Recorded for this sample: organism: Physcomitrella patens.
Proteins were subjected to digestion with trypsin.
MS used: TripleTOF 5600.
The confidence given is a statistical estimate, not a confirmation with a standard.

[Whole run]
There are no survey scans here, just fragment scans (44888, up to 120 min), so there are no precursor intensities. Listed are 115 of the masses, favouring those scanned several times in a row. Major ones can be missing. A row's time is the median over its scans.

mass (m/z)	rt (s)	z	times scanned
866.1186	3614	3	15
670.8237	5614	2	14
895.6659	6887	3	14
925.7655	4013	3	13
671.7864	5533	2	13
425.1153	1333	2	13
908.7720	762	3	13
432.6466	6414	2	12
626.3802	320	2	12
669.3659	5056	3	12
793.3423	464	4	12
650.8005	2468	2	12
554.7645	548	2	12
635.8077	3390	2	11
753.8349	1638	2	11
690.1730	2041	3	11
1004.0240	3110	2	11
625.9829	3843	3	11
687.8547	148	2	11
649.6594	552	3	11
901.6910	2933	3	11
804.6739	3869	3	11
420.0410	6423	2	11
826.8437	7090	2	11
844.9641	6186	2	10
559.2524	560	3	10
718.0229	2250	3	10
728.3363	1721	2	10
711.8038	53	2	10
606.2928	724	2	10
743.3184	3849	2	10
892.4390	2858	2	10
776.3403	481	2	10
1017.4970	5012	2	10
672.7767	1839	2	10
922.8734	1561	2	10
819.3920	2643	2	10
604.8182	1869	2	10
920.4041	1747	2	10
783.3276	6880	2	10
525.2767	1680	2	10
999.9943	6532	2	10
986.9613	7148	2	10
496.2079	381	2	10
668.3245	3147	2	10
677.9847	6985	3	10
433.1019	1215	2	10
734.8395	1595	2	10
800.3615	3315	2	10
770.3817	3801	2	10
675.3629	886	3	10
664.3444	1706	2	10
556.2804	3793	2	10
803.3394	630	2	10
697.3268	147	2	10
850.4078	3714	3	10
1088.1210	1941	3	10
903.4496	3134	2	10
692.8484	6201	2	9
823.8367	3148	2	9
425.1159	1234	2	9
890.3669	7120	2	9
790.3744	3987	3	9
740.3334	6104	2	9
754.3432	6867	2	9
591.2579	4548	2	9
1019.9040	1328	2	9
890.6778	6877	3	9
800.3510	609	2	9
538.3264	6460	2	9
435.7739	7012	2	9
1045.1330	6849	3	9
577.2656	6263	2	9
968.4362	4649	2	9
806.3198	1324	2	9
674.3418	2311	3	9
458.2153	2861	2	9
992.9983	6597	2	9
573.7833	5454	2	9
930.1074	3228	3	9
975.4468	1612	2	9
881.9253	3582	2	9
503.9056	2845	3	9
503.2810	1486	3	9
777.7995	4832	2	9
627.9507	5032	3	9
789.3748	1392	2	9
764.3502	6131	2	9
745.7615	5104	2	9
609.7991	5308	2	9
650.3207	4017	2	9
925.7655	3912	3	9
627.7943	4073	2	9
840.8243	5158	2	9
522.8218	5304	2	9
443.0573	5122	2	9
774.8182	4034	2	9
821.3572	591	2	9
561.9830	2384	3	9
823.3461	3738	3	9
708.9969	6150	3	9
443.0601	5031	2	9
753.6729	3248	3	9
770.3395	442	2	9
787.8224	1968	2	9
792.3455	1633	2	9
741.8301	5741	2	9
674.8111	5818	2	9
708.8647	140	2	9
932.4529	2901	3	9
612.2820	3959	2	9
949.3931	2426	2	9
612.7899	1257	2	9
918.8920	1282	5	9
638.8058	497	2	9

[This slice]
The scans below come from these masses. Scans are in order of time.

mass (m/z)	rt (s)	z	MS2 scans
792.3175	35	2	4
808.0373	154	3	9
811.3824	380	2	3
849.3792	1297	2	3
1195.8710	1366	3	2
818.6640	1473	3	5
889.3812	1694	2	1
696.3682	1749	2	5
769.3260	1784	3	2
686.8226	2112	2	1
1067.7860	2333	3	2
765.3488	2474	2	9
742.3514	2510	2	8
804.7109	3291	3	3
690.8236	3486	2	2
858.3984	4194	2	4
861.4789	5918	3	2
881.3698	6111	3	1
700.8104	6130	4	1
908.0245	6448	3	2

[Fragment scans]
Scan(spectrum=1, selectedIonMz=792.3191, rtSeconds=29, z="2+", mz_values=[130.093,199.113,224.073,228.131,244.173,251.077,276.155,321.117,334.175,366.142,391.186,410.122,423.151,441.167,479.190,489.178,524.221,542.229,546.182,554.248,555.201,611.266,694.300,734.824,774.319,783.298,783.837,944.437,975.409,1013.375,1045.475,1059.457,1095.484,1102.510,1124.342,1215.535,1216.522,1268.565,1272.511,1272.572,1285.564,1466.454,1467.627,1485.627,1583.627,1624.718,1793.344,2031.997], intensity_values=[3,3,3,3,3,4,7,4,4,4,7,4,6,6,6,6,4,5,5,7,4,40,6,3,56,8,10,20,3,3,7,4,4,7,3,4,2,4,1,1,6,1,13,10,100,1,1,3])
Peaks accounted for:
* 276.155 = y2+
* 391.186 = y3+
* 554.248 = y4+
* 611.266 = y5+
* 774.319 = y6+
* 944.437 = y8+
* 1045.475 = y9+
* 1102.510 = y10+
* 1285.564 = y12-H3PO4+
* 441.167 = b5-H3PO4+
* 542.229 = b6-H3PO4+
* 1013.375 = b10-NH3+
* 1095.484 = b11-H3PO4+
* 783.298 = precursor-H2O++
* 1583.627 = precursor+
* 334.175 = internal GLY
Peptide matches:
#1 EAS(ph)NGTGLYGYDEK	99%

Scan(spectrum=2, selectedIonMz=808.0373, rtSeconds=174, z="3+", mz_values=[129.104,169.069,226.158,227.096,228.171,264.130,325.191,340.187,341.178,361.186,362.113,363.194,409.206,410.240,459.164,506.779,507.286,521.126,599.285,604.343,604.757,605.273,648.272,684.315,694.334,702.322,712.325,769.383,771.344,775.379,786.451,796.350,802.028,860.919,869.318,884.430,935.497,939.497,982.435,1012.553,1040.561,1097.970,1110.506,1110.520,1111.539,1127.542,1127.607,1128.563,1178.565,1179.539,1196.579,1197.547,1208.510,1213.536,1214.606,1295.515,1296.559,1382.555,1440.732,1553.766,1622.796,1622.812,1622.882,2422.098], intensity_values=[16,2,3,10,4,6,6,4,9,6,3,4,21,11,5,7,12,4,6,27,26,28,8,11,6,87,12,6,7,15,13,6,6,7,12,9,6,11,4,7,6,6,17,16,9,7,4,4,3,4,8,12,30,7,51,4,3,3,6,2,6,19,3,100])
Peaks accounted for:
* 605.273 = y5+
* 702.322 = y6+
* 869.318 = y7+
* 1208.510 = y10+
* 604.757 = y10++
* 1295.515 = y11+
* 648.272 = y11++
* 1382.555 = y12+
* 1097.970 = y20++
* 228.171 = b2+
* 939.497 = b9+
* 1214.606 = b12+
* 1553.766 = b15+
* 410.240 = y4-H3PO4+
* 507.286 = y5-H3PO4+
* 604.343 = y6-H3PO4+
* 684.315 = y6-H2O+
* 771.344 = y7-H3PO4+
* 884.430 = y8-H3PO4+
* 1110.520 = y10-H3PO4+
* 1197.547 = y11-H3PO4+
* 340.187 = b7-NH3++
* 1196.579 = b12-H2O+
* 599.285 = b12-NH3++
* 712.325 = b14-NH3++
* 1622.796 = b16-H3PO4+
* 775.379 = precursor-H3PO4+++
* 802.028 = precursor-H2O+++
* 2422.098 = precursor+
* 362.113 = internal S(ph)PP
* 459.164 = internal S(ph)PPP
Peptide matches:
#1 VKPLNSGNETSSPELS(ph)PPPS(ph)PK	90%

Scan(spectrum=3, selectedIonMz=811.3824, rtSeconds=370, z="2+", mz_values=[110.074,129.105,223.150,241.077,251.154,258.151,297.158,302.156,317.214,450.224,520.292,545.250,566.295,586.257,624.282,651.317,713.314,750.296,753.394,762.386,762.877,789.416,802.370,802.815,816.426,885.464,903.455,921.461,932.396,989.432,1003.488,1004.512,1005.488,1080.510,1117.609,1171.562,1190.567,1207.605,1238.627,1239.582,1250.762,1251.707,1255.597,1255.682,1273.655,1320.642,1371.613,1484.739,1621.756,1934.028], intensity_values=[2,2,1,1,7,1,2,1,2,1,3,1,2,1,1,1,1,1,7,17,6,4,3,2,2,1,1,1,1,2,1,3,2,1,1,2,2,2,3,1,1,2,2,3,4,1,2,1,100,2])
Peaks accounted for:
* 317.214 = y3+
* 789.416 = y8+
* 1004.512 = y10+
* 1371.613 = y13+
* 251.154 = b2+
* 989.432 = b9+
* 450.224 = y9-H2O++
* 1273.655 = y13-H3PO4+
* 520.292 = b5-H3PO4+
* 1320.642 = b13-H3PO4+
* 762.386 = precursor-H3PO4++
* 802.370 = precursor-H2O++
* 1621.756 = precursor+
* 110.074 = immonium H
Peptide matches:
#1 HLSS(ph)LSQVGNSDIGK	45%
#2 HLS(ph)SLSQVGNSDIGK	40%

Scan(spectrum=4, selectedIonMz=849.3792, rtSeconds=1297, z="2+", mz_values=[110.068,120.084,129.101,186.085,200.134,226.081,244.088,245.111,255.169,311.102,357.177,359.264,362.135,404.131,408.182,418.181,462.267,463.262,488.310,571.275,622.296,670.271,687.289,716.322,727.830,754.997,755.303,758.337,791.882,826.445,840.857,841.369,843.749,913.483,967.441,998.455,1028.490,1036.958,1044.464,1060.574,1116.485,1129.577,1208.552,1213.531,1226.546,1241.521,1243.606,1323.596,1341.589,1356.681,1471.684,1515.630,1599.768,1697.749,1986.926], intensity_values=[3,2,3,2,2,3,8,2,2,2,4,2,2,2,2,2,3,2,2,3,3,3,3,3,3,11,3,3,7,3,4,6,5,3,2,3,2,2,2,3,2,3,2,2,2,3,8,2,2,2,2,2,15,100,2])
Peaks accounted for:
* 359.264 = y3+
* 488.310 = y4+
* 826.445 = y7+
* 913.483 = y8+
* 1341.589 = y11+
* 727.830 = y12++
* 244.088 = b2+
* 357.177 = b3+
* 1129.577 = y10-H3PO4+
* 1243.606 = y11-H3PO4+
* 1323.596 = y11-H2O+
* 622.296 = y11-H3PO4++
* 1356.681 = y12-H3PO4+
* 226.081 = b2-H2O+
* 1241.521 = b11-H3PO4+
* 840.857 = precursor-NH3++
* 1697.749 = precursor+
Peptide matches:
#1 NELNS(ph)FSSNHEVLK	90%
#2 NELNSFS(ph)SNHEVLK	5%

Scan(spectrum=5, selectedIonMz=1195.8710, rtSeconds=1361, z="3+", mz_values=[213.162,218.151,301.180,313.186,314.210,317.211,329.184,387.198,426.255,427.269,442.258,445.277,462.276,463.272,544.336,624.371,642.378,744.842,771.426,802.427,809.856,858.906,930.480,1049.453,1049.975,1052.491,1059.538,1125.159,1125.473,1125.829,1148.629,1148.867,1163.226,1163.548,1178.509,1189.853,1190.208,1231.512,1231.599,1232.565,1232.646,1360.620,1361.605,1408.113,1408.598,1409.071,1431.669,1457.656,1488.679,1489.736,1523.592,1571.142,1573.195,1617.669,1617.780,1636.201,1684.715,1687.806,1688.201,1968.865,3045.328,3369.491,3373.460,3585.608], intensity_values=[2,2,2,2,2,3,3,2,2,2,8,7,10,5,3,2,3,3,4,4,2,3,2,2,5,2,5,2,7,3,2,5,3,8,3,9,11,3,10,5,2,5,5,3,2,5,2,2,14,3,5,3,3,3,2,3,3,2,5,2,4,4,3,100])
Peaks accounted for:
* 218.151 = y2+
* 445.277 = y4+
* 544.336 = y5+
* 802.427 = y7+
* 930.480 = y8+
* 1059.538 = y9+
* 1231.599 = y11+
* 1360.620 = y12+
* 1431.669 = y13+
* 1488.679 = y14+
* 744.842 = y14++
* 858.906 = y16++
* 1408.113 = y26++
* 3045.328 = y28+
* 3373.460 = y32+
* 1125.159 = y32+++
* 213.162 = b2+
* 314.210 = b3+
* 442.258 = b5+
* 642.378 = b7+
* 771.426 = b8+
* 1968.865 = b19+
* 1049.453 = b20++
* 1571.142 = b30++
* 1684.715 = b32++
* 427.269 = y4-H2O+
* 624.371 = b7-H2O+
* 1163.226 = precursor-H3PO4+++
* 1189.853 = precursor-H2O+++
* 1190.208 = precursor-NH3+++
* 3585.608 = precursor+
* 329.184 = internal VTGA
* 387.198 = internal KNGS
Peptide matches:
#1 IVTGAVTEDS(ph)ESVDKNGSVEGAEGDEQEEVQVAK	35%
#2 IVTGAVTEDSES(ph)VDKNGSVEGAEGDEQEEVQVAK	30%
#3 IVTGAVTEDSESVDKNGS(ph)VEGAEGDEQEEVQVAK	30%

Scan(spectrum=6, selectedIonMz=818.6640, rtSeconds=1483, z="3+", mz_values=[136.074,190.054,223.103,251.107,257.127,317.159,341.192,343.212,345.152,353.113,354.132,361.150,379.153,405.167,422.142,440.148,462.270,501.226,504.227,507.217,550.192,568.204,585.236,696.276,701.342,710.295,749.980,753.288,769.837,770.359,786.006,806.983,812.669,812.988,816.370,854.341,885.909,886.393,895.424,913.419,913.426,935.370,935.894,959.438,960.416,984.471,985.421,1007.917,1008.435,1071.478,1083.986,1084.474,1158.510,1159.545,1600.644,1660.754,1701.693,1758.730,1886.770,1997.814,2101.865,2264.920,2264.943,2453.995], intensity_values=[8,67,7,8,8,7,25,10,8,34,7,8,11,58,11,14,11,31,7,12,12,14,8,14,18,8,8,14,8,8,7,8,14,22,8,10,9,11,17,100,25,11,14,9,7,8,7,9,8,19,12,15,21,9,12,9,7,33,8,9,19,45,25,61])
Peaks accounted for:
* 341.192 = y3+
* 501.226 = y4+
* 701.342 = y6+
* 816.370 = y7+
* 913.419 = y8+
* 984.471 = y9+
* 1071.478 = y10+
* 1158.510 = y11+
* 1600.644 = y15+
* 1701.693 = y16+
* 1758.730 = y17+
* 1886.770 = y18+
* 1007.917 = y19++
* 2101.865 = y20+
* 2264.920 = y21+
* 190.054 = b1+
* 353.113 = b2+
* 440.148 = b3+
* 568.204 = b4+
* 696.276 = b5+
* 753.288 = b6+
* 854.341 = b7+
* 895.424 = y8-H2O+
* 1660.754 = y17-H3PO4+
* 935.370 = y18-NH3++
* 1997.814 = y19-NH3+
* 1083.986 = y21-H3PO4++
* 422.142 = b3-H2O+
* 550.192 = b4-H2O+
* 786.006 = precursor-H3PO4+++
* 812.669 = precursor-H2O+++
* 812.988 = precursor-NH3+++
* 507.217 = internal YSQQ
* 710.295 = internal PDSIC(cam)H
* 136.074 = immonium Y
Peptide matches:
#1 (ac)-M(ox)YSQQGTGAS(ph)FSSAPDSIC(cam)HGK	90%
#2 (ac)-M(ox)YSQQGTGASFS(ph)SAPDSIC(cam)HGK	5%

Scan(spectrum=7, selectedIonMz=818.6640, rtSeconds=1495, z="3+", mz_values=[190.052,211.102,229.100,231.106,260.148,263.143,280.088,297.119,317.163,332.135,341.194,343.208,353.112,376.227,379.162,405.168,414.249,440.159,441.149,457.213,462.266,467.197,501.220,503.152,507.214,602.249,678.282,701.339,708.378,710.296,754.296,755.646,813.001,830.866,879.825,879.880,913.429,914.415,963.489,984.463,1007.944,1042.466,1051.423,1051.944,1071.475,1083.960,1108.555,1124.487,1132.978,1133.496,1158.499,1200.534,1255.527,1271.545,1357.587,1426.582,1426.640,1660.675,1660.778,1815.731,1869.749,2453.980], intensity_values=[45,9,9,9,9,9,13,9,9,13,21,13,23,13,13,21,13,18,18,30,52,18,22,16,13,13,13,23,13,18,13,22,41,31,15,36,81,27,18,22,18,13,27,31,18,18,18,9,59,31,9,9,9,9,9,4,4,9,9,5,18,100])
The same precursor as scan 6 and at about the same time. Recurring here: that scan's b2+, y3+, y4+, y6+, y8+, y9+, y10+ and y11+.
Peaks accounted for:
* 341.194 = y3+
* 501.220 = y4+
* 701.339 = y6+
* 913.429 = y8+
* 457.213 = y8++
* 984.463 = y9+
* 1071.475 = y10+
* 1158.499 = y11+
* 1051.423 = y20++
* 1132.978 = y21++
* 755.646 = y21+++
* 190.052 = b1+
* 353.112 = b2+
* 830.866 = y17-H3PO4++
* 1869.749 = y18-NH3+
* 1083.960 = y21-H3PO4++
* 813.001 = precursor-NH3+++
* 379.162 = internal YSQ
* 507.214 = internal YSQQ
Peptide matches:
#1 (ac)-M(ox)YSQQGTGAS(ph)FSSAPDSIC(cam)HGK	60%
#2 (ac)-M(ox)YSQQGT(ph)GASFSSAPDSIC(cam)HGK	15%
#3 (ac)-M(ox)YSQQGTGASFS(ph)SAPDSIC(cam)HGK	10%

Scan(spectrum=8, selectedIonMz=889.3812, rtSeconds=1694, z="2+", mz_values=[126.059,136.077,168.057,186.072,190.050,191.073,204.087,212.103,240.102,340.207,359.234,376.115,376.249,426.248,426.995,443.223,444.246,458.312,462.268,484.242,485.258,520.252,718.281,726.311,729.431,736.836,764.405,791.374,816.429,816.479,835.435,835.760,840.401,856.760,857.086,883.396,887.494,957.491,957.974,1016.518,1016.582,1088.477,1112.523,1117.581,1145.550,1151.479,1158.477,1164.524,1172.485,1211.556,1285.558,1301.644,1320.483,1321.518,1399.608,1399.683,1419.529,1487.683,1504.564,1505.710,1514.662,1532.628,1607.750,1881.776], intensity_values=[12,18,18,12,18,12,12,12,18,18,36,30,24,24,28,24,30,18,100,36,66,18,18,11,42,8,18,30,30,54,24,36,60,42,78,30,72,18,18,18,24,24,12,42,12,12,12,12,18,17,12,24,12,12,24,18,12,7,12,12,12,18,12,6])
Peaks accounted for:
* 359.234 = y3+
* 458.312 = y4+
* 729.431 = y7+
* 887.494 = y9+
* 444.246 = y9++
* 1016.518 = y10+
* 1117.581 = y11+
* 1399.608 = y13+
* 1320.483 = b13+
* 1419.529 = b14+
* 1532.628 = b15+
* 1301.644 = y13-H3PO4+
* 840.401 = precursor-H3PO4++
* 136.077 = immonium Y
Peptide matches:
#1 GASYS(ph)DTEASEAAVIAR	85%

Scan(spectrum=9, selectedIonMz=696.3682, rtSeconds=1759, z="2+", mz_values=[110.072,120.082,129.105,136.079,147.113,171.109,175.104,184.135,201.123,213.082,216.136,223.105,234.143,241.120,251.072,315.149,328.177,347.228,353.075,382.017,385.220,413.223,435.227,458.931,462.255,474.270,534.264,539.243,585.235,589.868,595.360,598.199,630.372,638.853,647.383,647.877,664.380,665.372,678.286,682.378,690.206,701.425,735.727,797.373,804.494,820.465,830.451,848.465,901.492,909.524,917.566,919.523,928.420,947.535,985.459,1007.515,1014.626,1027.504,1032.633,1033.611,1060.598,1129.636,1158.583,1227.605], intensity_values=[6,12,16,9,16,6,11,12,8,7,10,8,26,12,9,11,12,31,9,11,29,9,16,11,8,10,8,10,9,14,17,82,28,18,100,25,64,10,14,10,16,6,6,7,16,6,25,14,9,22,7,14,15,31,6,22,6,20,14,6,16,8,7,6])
Peaks accounted for:
* 147.113 = y1+
* 234.143 = y2+
* 347.228 = y3+
* 630.372 = y6+
* 797.373 = y7+
* 1007.515 = y9+
* 638.853 = y11++
* 385.220 = b3+
* 595.360 = b5+
* 1158.583 = b10+
* 216.136 = y2-H2O+
* 909.524 = y9-H3PO4+
* 589.868 = y11-H3PO4++
* 664.380 = b6-H3PO4+
* 848.465 = b8-H3PO4+
* 928.420 = b8-H2O+
* 947.535 = b9-H3PO4+
* 1027.504 = b9-H2O+
* 474.270 = b9-H3PO4++
* 1060.598 = b10-H3PO4+
* 1227.605 = b11-H2O+
* 201.123 = a2+
* 647.383 = precursor-H3PO4++
Peptide matches:
#1 DLRPIS(ph)PSVISK	95%
#2 DLRPISPS(ph)VISK	5%

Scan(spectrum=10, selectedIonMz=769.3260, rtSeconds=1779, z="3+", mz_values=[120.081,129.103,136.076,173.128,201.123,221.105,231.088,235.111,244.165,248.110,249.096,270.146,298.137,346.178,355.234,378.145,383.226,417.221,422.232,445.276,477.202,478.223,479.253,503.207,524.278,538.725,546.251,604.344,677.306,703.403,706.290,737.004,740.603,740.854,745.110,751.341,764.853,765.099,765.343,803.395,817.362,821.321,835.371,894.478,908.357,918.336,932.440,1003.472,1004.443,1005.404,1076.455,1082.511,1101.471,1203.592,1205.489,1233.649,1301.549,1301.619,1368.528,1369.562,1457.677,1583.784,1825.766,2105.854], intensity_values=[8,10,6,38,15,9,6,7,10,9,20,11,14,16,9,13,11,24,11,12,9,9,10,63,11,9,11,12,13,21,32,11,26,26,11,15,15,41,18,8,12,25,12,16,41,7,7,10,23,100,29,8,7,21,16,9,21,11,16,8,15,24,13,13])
Peaks accounted for:
* 346.178 = y3+
* 417.221 = y4+
* 706.290 = y6+
* 821.321 = y7+
* 908.357 = y8+
* 1005.404 = y9+
* 503.207 = y9++
* 1076.455 = y10+
* 538.725 = y10++
* 1205.489 = y11+
* 1368.528 = y12+
* 1825.766 = y16+
* 2105.854 = y18+
* 201.123 = b2+
* 1101.471 = b9+
* 1301.549 = b11+
* 1004.443 = y18-H3PO4++
* 270.146 = b3-H3PO4+
* 383.226 = b4-H3PO4+
* 1203.592 = b11-H3PO4+
* 173.128 = a2+
* 298.137 = internal EAP
* 136.076 = immonium Y
Peptide matches:
#1 TVS(ph)IDVDKYEAPSDC(cam)EAGNR	99%

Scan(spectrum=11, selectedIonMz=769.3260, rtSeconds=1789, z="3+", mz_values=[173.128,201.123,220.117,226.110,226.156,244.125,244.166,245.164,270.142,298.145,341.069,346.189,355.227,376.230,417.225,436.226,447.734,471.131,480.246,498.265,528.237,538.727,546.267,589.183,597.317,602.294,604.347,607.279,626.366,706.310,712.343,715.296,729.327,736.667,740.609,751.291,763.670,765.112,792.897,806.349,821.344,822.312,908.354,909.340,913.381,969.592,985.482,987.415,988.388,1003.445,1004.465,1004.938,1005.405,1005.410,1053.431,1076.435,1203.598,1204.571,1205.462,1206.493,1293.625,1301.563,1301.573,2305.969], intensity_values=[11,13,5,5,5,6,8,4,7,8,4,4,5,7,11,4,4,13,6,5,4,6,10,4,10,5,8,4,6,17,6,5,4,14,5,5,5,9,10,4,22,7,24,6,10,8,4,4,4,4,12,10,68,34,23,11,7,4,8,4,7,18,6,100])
The same precursor as scan 10 and at about the same time. Shared peaks include that scan's b2+, b11+, y4+, y8+, y9+, y10+, y10++ and y11+.
Peaks accounted for:
* 346.189 = y3+
* 417.225 = y4+
* 546.267 = y5+
* 908.354 = y8+
* 1005.405 = y9+
* 1076.435 = y10+
* 538.727 = y10++
* 1205.462 = y11+
* 806.349 = y14++
* 913.381 = y16++
* 1053.431 = y18++
* 201.123 = b2+
* 1301.563 = b11+
* 987.415 = y9-H2O+
* 988.388 = y9-NH3+
* 270.142 = b3-H3PO4+
* 498.265 = b5-H3PO4+
* 597.317 = b6-H3PO4+
* 712.343 = b7-H3PO4+
* 1203.598 = b11-H3PO4+
* 602.294 = b11-H3PO4++
* 173.128 = a2+
* 736.667 = precursor-H3PO4+++
* 2305.969 = precursor+
Peptide matches:
#1 TVS(ph)IDVDKYEAPSDC(cam)EAGNR	99%

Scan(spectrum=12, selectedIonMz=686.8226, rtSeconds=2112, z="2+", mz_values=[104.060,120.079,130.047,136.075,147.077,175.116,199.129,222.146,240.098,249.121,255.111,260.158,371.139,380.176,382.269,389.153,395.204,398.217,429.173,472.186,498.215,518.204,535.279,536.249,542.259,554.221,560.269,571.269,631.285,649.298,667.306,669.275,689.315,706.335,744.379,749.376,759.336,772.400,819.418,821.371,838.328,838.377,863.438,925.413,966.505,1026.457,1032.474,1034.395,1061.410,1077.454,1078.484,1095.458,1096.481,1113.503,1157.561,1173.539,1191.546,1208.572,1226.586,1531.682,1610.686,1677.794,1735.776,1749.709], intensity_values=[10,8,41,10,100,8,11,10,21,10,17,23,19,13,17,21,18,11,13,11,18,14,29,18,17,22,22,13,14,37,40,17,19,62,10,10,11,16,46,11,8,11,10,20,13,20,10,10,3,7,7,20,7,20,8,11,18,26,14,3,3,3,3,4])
Peaks accounted for:
* 147.077 = y1+
* 260.158 = y2+
* 535.279 = y5+
* 706.335 = y7+
* 819.418 = y8+
* 966.505 = y9+
* 554.221 = b5+
* 667.306 = b6+
* 838.377 = b8+
* 925.413 = b9+
* 1026.457 = b10+
* 1113.503 = b11+
* 1226.586 = b12+
* 130.047 = y1-NH3+
* 689.315 = y7-NH3+
* 389.153 = b4-H2O+
* 649.298 = b6-H2O+
* 1095.458 = b11-H2O+
* 1096.481 = b11-NH3+
* 1208.572 = b12-H2O+
* 120.079 = immonium F
Peptide matches:
#1 MSSTFIGNSTSIQ	99%

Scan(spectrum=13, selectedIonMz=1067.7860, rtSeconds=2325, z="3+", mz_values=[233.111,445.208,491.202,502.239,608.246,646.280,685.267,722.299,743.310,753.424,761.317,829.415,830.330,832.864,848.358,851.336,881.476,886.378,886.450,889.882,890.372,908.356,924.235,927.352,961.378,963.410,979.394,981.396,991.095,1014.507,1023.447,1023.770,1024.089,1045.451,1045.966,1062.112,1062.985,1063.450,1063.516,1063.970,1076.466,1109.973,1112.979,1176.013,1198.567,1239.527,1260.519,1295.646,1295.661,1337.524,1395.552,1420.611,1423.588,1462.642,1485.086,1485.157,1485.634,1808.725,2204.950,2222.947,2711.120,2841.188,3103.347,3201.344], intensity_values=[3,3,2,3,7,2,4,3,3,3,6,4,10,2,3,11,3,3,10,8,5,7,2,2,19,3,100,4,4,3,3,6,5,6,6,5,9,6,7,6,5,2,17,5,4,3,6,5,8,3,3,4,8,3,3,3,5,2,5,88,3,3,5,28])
Peaks accounted for:
* 233.111 = y2+
* 491.202 = y4+
* 829.415 = y7+
* 886.450 = y8+
* 1014.507 = y10+
* 1295.646 = y13+
* 1462.642 = y14+
* 832.864 = y16++
* 889.882 = y18++
* 1063.450 = y21++
* 2222.947 = y22+
* 1176.013 = y24++
* 608.246 = b6+
* 722.299 = b8+
* 851.336 = b9+
* 908.356 = b10+
* 979.394 = b11+
* 1076.466 = b12+
* 1260.519 = b14+
* 1423.588 = b15+
* 2711.120 = b29+
* 1420.611 = b30++
* 2204.950 = y22-H2O+
* 1062.985 = y22-H3PO4++
* 961.378 = b11-H2O+
* 1808.725 = b20-H3PO4+
* 1062.112 = precursor-NH3+++
* 3201.344 = precursor+
* 445.208 = internal PPSY
Peptide matches:
#1 MYQGGAGGEGAPPSYGGSDS(ph)PPSGAGPKIEEVD	95%

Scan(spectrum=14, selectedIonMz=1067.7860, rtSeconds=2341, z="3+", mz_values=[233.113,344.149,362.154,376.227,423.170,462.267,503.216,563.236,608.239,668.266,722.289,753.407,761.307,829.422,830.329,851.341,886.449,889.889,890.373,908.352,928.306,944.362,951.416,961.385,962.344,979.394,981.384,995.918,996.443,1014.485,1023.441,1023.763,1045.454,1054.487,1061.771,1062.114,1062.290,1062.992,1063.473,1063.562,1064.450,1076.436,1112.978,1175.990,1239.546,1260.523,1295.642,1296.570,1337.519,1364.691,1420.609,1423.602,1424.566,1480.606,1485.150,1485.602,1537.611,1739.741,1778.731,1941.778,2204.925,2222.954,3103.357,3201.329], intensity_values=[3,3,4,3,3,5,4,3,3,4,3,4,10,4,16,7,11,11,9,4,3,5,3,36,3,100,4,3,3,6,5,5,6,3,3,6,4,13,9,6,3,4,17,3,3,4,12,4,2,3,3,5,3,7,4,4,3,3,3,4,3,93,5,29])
Same precursor as scan 13 and at about the same time. Shared peaks include that scan's y2+, y7+, y8+, y13+, y18++, y21++, y22+ and y24++.
Peaks accounted for:
* 233.113 = y2+
* 362.154 = y3+
* 829.422 = y7+
* 886.449 = y8+
* 1295.642 = y13+
* 1778.731 = y18+
* 889.889 = y18++
* 1941.778 = y19+
* 1063.473 = y21++
* 2222.954 = y22+
* 1175.990 = y24++
* 423.170 = b3+
* 608.239 = b6+
* 722.289 = b8+
* 851.341 = b9+
* 908.352 = b10+
* 979.394 = b11+
* 1076.436 = b12+
* 1260.523 = b14+
* 1423.602 = b15+
* 1480.606 = b16+
* 1537.611 = b17+
* 1420.609 = b30++
* 344.149 = y3-H2O+
* 1364.691 = y14-H3PO4+
* 2204.925 = y22-H2O+
* 1062.992 = y22-H3PO4++
* 961.385 = b11-H2O+
* 1061.771 = precursor-H2O+++
* 1062.114 = precursor-NH3+++
* 3201.329 = precursor+
Peptide matches:
#1 MYQGGAGGEGAPPSYGGSDS(ph)PPSGAGPKIEEVD	90%
#2 MYQGGAGGEGAPPSYGGS(ph)DSPPSGAGPKIEEVD	10%

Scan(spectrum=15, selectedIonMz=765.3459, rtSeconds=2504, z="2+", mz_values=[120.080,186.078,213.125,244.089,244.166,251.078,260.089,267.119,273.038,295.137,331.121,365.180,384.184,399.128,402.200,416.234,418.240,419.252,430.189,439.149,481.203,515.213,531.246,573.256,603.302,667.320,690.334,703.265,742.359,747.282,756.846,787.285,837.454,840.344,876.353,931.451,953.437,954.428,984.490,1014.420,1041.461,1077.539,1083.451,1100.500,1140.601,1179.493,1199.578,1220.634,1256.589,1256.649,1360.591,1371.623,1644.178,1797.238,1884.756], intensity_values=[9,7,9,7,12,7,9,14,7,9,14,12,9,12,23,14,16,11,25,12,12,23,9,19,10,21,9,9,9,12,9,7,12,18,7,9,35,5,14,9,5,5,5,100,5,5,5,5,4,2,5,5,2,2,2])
Peaks accounted for:
* 244.166 = y2+
* 840.344 = y7+
* 953.437 = y8+
* 1100.500 = y9+
* 1199.578 = y10+
* 1256.589 = y11+
* 1371.623 = y12+
* 331.121 = b4+
* 430.189 = b5+
* 690.334 = b7+
* 742.359 = y7-H3PO4+
* 402.200 = a5+
* 756.846 = precursor-NH3++
* 260.089 = internal SDG
* 120.080 = immonium F
Peptide matches:
#1 ASDGVFLNEVSS(ph)PK	80%
#2 ASDGVFLNEVS(ph)SPK	20%

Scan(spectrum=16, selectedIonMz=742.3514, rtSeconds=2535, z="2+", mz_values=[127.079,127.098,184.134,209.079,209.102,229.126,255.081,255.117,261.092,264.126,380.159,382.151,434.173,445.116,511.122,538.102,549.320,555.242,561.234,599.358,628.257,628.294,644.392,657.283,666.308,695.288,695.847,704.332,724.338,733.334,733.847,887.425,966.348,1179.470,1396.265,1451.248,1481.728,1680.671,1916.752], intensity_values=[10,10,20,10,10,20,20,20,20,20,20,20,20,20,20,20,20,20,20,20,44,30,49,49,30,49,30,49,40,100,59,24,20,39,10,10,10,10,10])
Peaks accounted for: nothing assigned
Peptide matches: no reliable match

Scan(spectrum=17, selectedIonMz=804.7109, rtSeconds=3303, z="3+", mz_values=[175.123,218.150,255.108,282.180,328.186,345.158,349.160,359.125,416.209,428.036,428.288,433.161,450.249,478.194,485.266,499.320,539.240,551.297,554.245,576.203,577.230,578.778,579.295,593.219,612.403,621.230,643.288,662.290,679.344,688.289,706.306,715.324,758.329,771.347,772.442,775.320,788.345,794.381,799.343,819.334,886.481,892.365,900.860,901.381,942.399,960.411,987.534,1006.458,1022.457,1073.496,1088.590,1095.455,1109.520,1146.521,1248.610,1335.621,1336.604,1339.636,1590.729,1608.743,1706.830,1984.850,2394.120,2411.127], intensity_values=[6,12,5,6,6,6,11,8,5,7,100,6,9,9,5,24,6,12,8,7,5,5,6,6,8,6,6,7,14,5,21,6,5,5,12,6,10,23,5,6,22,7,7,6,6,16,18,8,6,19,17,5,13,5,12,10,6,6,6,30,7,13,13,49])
Peaks accounted for:
* 218.150 = y2+
* 428.288 = y4+
* 499.320 = y5+
* 612.403 = y6+
* 772.442 = y7+
* 886.481 = y8+
* 987.534 = y9+
* 1088.590 = y10+
* 1248.610 = y11+
* 1335.621 = y12+
* 1706.830 = y16+
* 478.194 = b4+
* 593.219 = b5+
* 706.306 = b6+
* 1006.458 = b9+
* 1984.850 = b18+
* 485.266 = y9-H2O++
* 1590.729 = y15-NH3+
* 576.203 = b5-NH3+
* 688.289 = b6-H2O+
* 788.345 = b7-NH3+
* 1146.521 = b11-H2O+
* 282.180 = internal LAP
* 328.186 = internal DIV
* 345.158 = internal C(cam)LA
Peptide matches:
#1 YANEDIVSNASC(cam)TTNC(cam)LAPLAK	99%
Further peaks fit a co-eluting peptide: KGDLGDESSALTESDLDQTFQR (3+), giving y3+ 450.249, y4+ 551.297, b7+ 715.324, y6+ 794.381, y9+ 1109.520

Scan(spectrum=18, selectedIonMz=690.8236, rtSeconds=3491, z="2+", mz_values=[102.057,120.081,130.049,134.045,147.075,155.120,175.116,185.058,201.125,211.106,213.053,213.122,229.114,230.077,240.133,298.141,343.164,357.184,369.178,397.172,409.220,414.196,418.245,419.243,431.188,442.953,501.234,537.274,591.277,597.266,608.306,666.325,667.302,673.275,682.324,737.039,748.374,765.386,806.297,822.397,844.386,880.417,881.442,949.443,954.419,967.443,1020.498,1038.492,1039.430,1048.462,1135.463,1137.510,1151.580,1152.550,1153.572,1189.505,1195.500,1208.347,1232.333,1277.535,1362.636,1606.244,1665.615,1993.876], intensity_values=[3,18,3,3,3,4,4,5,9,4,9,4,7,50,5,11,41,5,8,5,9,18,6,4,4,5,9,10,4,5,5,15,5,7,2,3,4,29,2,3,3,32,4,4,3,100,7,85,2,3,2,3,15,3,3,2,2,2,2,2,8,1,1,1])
Peaks accounted for:
* 175.116 = y1+
* 409.220 = y3+
* 537.274 = y4+
* 666.325 = y5+
* 765.386 = y6+
* 880.417 = y7+
* 967.443 = y8+
* 1038.492 = y9+
* 1151.580 = y10+
* 230.077 = b2+
* 343.164 = b3+
* 414.196 = b4+
* 501.234 = b5+
* 748.374 = y6-NH3+
* 949.443 = y8-H2O+
* 213.053 = b2-NH3+
* 397.172 = b4-NH3+
* 954.419 = b9-H2O+
* 1189.505 = b11-NH3+
Peptide matches:
#1 DNLASDVEQYAR	99%

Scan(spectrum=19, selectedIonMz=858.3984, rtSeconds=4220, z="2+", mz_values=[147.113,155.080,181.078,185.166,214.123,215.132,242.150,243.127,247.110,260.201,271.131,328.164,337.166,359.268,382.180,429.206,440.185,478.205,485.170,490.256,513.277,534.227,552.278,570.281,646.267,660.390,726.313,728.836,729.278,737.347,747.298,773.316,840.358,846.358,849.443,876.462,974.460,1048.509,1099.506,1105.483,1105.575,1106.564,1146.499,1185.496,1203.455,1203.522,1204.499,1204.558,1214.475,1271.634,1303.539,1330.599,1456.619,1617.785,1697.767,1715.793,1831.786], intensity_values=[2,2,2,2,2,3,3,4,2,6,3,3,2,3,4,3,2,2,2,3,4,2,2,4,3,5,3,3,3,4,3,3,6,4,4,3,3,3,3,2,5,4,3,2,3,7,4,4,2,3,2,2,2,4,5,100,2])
Peaks accounted for:
* 147.113 = y1+
* 260.201 = y2+
* 359.268 = y3+
* 660.390 = y6+
* 974.460 = y8+
* 1146.499 = y10+
* 1203.522 = y11+
* 737.347 = y14++
* 513.277 = b5+
* 570.281 = b6+
* 1456.619 = b14+
* 1185.496 = y11-H2O+
* 728.836 = y14-NH3++
* 552.278 = b6-H2O+
* 1715.793 = precursor+
Peptide matches:
#1 LENGVGGDS(ph)FTEAVLK	95%

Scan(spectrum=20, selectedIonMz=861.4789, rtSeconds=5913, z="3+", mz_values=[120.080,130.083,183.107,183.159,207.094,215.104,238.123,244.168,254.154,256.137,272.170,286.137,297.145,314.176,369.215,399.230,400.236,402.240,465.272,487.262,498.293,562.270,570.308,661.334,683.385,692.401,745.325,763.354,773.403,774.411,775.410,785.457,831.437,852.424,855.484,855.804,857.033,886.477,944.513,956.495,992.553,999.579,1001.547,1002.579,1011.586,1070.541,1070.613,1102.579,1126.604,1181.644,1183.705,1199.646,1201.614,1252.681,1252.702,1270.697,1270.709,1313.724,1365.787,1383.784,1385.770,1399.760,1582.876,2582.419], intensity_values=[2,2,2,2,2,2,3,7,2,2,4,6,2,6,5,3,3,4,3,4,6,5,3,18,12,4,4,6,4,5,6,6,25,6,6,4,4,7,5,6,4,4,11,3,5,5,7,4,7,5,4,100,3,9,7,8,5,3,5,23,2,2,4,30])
Peaks accounted for:
* 244.168 = y2+
* 402.240 = y4+
* 562.270 = y5+
* 661.334 = y6+
* 774.411 = y7+
* 831.437 = y8+
* 944.513 = y9+
* 1001.547 = y10+
* 1102.579 = y11+
* 1199.646 = y12+
* 1399.760 = y14+
* 992.553 = y20++
* 215.104 = b2+
* 314.176 = b3+
* 498.293 = b5+
* 1270.697 = b13+
* 1383.784 = b14+
* 692.401 = b14++
* 1126.604 = b23++
* 1181.644 = y12-H2O+
* 1252.681 = b13-H2O+
* 1365.787 = b14-H2O+
* 683.385 = b14-H2O++
* 1002.579 = b21-NH3++
* 855.484 = precursor-H2O+++
* 855.804 = precursor-NH3+++
* 2582.419 = precursor+
* 286.137 = internal DVA
* 369.215 = internal LPTG
Peptide matches:
#1 VDVALTGSQKALSLPTGLGIVC(cam)ASPK	99%

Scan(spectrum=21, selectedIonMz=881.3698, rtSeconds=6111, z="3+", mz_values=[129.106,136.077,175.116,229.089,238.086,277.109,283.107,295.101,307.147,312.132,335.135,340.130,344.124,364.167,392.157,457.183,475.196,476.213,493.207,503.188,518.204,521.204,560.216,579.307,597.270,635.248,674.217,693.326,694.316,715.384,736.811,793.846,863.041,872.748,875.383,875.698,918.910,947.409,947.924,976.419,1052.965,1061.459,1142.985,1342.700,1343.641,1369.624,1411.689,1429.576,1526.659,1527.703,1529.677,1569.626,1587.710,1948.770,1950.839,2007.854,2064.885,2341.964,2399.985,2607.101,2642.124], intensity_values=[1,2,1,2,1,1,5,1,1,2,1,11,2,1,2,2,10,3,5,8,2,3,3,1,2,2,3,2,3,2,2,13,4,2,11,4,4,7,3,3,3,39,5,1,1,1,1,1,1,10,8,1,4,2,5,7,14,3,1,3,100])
Peaks accounted for:
* 175.116 = y1+
* 597.270 = y5+
* 694.316 = y6+
* 693.326 = y14++
* 1529.677 = y16+
* 793.846 = y17++
* 875.383 = y18++
* 918.910 = y19++
* 947.409 = y20++
* 1950.839 = y21+
* 2007.854 = y22+
* 2064.885 = y23+
* 1061.459 = y24++
* 1142.985 = y25++
* 2341.964 = y26+
* 521.204 = b6+
* 635.248 = b8+
* 1948.770 = b24+
* 493.207 = y4-NH3+
* 283.107 = b4-H2O+
* 340.130 = b5-H2O+
* 503.188 = b6-H2O+
* 560.216 = b7-H2O+
* 875.698 = precursor-NH3+++
* 335.135 = internal GGGY
* 136.077 = immonium Y
Peptide matches:
#1 EGGGGYGGGGGSYGGSGGGGYGSRPSYGDR	99%

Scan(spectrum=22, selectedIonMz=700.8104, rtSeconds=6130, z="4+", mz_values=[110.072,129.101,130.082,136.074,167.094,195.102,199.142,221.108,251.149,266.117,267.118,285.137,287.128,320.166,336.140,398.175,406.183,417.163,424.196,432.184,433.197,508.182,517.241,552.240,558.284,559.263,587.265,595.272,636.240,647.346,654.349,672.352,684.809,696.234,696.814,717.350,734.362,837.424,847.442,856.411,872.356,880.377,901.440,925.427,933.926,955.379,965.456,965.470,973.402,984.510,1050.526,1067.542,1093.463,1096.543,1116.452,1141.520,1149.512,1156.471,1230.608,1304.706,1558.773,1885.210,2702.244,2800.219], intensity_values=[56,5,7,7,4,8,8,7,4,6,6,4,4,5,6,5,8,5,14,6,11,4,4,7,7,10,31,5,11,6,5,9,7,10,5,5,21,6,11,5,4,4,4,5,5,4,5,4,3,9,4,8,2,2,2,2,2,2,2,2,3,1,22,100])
Peaks accounted for:
* 433.197 = y4+
* 647.346 = y6+
* 734.362 = y7+
* 847.442 = y8+
* 984.510 = y9+
* 1230.608 = y11+
* 424.196 = b5+
* 587.265 = b6+
* 965.456 = b9+
* 129.101 = y1-H2O+
* 717.350 = y7-NH3+
* 1067.542 = y10-CH4SO+
* 973.402 = y17-H2O++
* 406.183 = b5-H2O+
* 167.094 = a2+
* 559.263 = a6+
* 684.809 = precursor-CH4SO++++
* 2800.219 = precursor+
* 110.072 = immonium H
* 136.074 = immonium Y
Peptide matches:
#1 HGGTAYIHQDGS(ph)EHVM(ox)HLSTINGDK	90%

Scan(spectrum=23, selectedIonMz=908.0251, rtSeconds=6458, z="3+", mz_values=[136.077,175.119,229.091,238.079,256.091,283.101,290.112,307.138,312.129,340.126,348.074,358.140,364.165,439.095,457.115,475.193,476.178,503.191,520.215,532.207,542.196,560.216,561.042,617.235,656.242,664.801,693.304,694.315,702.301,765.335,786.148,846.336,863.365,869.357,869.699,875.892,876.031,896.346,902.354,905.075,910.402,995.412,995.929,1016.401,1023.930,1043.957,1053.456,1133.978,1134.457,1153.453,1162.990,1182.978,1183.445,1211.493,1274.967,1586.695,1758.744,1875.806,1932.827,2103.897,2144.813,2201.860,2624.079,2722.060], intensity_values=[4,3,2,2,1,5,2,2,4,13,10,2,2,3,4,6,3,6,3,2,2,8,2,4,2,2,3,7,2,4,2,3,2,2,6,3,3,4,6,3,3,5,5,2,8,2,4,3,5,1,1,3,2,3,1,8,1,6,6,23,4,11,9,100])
Relative to scan 21, this peptide measures about 79.97 Da heavier. The peaks in common include that scan's y1+ and y6+. Shifted by that mass, divided by the ion's charge: scan 21's y23+ to 2144.813, y25++ to 1182.978.
Peaks accounted for:
* 175.119 = y1+
* 694.315 = y6+
* 664.801 = y13++
* 693.304 = y14++
* 765.335 = y16++
* 1586.695 = y17+
* 2144.813 = y23+
* 2201.860 = y24+
* 1182.978 = y25++
* 1211.493 = y26++
* 358.140 = b5+
* 1875.806 = y20-H3PO4+
* 1932.827 = y21-H3PO4+
* 995.412 = y22-H3PO4++
* 1023.930 = y23-H3PO4++
* 2103.897 = y24-H3PO4+
* 1133.978 = y25-H3PO4++
* 283.101 = b4-H2O+
* 340.126 = b5-H2O+
* 503.191 = b6-H2O+
* 560.216 = b7-H2O+
* 617.235 = b8-H2O+
* 902.354 = precursor-NH3+++
* 2722.060 = precursor+
* 229.091 = internal GGGG
* 136.077 = immonium Y
Peptide matches:
#1 EGGGGYGGGGGS(ph)YGGSGGGGYGSRPSYGDR	90%

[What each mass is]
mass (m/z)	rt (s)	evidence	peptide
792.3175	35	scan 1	EAS(ph)NGTGLYGYDEK
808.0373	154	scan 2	VKPLNSGNETSSPELS(ph)PPPS(ph)PK
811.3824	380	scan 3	HLSS(ph)LSQVGNSDIGK (site uncertain)
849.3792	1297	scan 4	NELNS(ph)FSSNHEVLK (site uncertain)
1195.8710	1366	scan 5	IVTGAVTEDS(ph)ESVDKNGSVEGAEGDEQEEVQVAK (site uncertain)
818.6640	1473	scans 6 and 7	(ac)-M(ox)YSQQGTGAS(ph)FSSAPDSIC(cam)HGK (site uncertain)
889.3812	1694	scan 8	GASYS(ph)DTEASEAAVIAR
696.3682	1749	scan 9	DLRPIS(ph)PSVISK (site uncertain)
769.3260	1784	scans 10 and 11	TVS(ph)IDVDKYEAPSDC(cam)EAGNR
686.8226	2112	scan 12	MSSTFIGNSTSIQ
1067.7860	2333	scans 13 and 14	MYQGGAGGEGAPPSYGGSDS(ph)PPSGAGPKIEEVD
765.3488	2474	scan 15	ASDGVFLNEVSS(ph)PK (site uncertain)
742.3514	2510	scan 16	unknown
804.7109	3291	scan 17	YANEDIVSNASC(cam)TTNC(cam)LAPLAK
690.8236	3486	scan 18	DNLASDVEQYAR
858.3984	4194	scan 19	LENGVGGDS(ph)FTEAVLK
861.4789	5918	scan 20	VDVALTGSQKALSLPTGLGIVC(cam)ASPK
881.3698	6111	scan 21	EGGGGYGGGGGSYGGSGGGGYGSRPSYGDR
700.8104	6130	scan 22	HGGTAYIHQDGS(ph)EHVM(ox)HLSTINGDK
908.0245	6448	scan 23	EGGGGYGGGGGS(ph)YGGSGGGGYGSRPSYGDR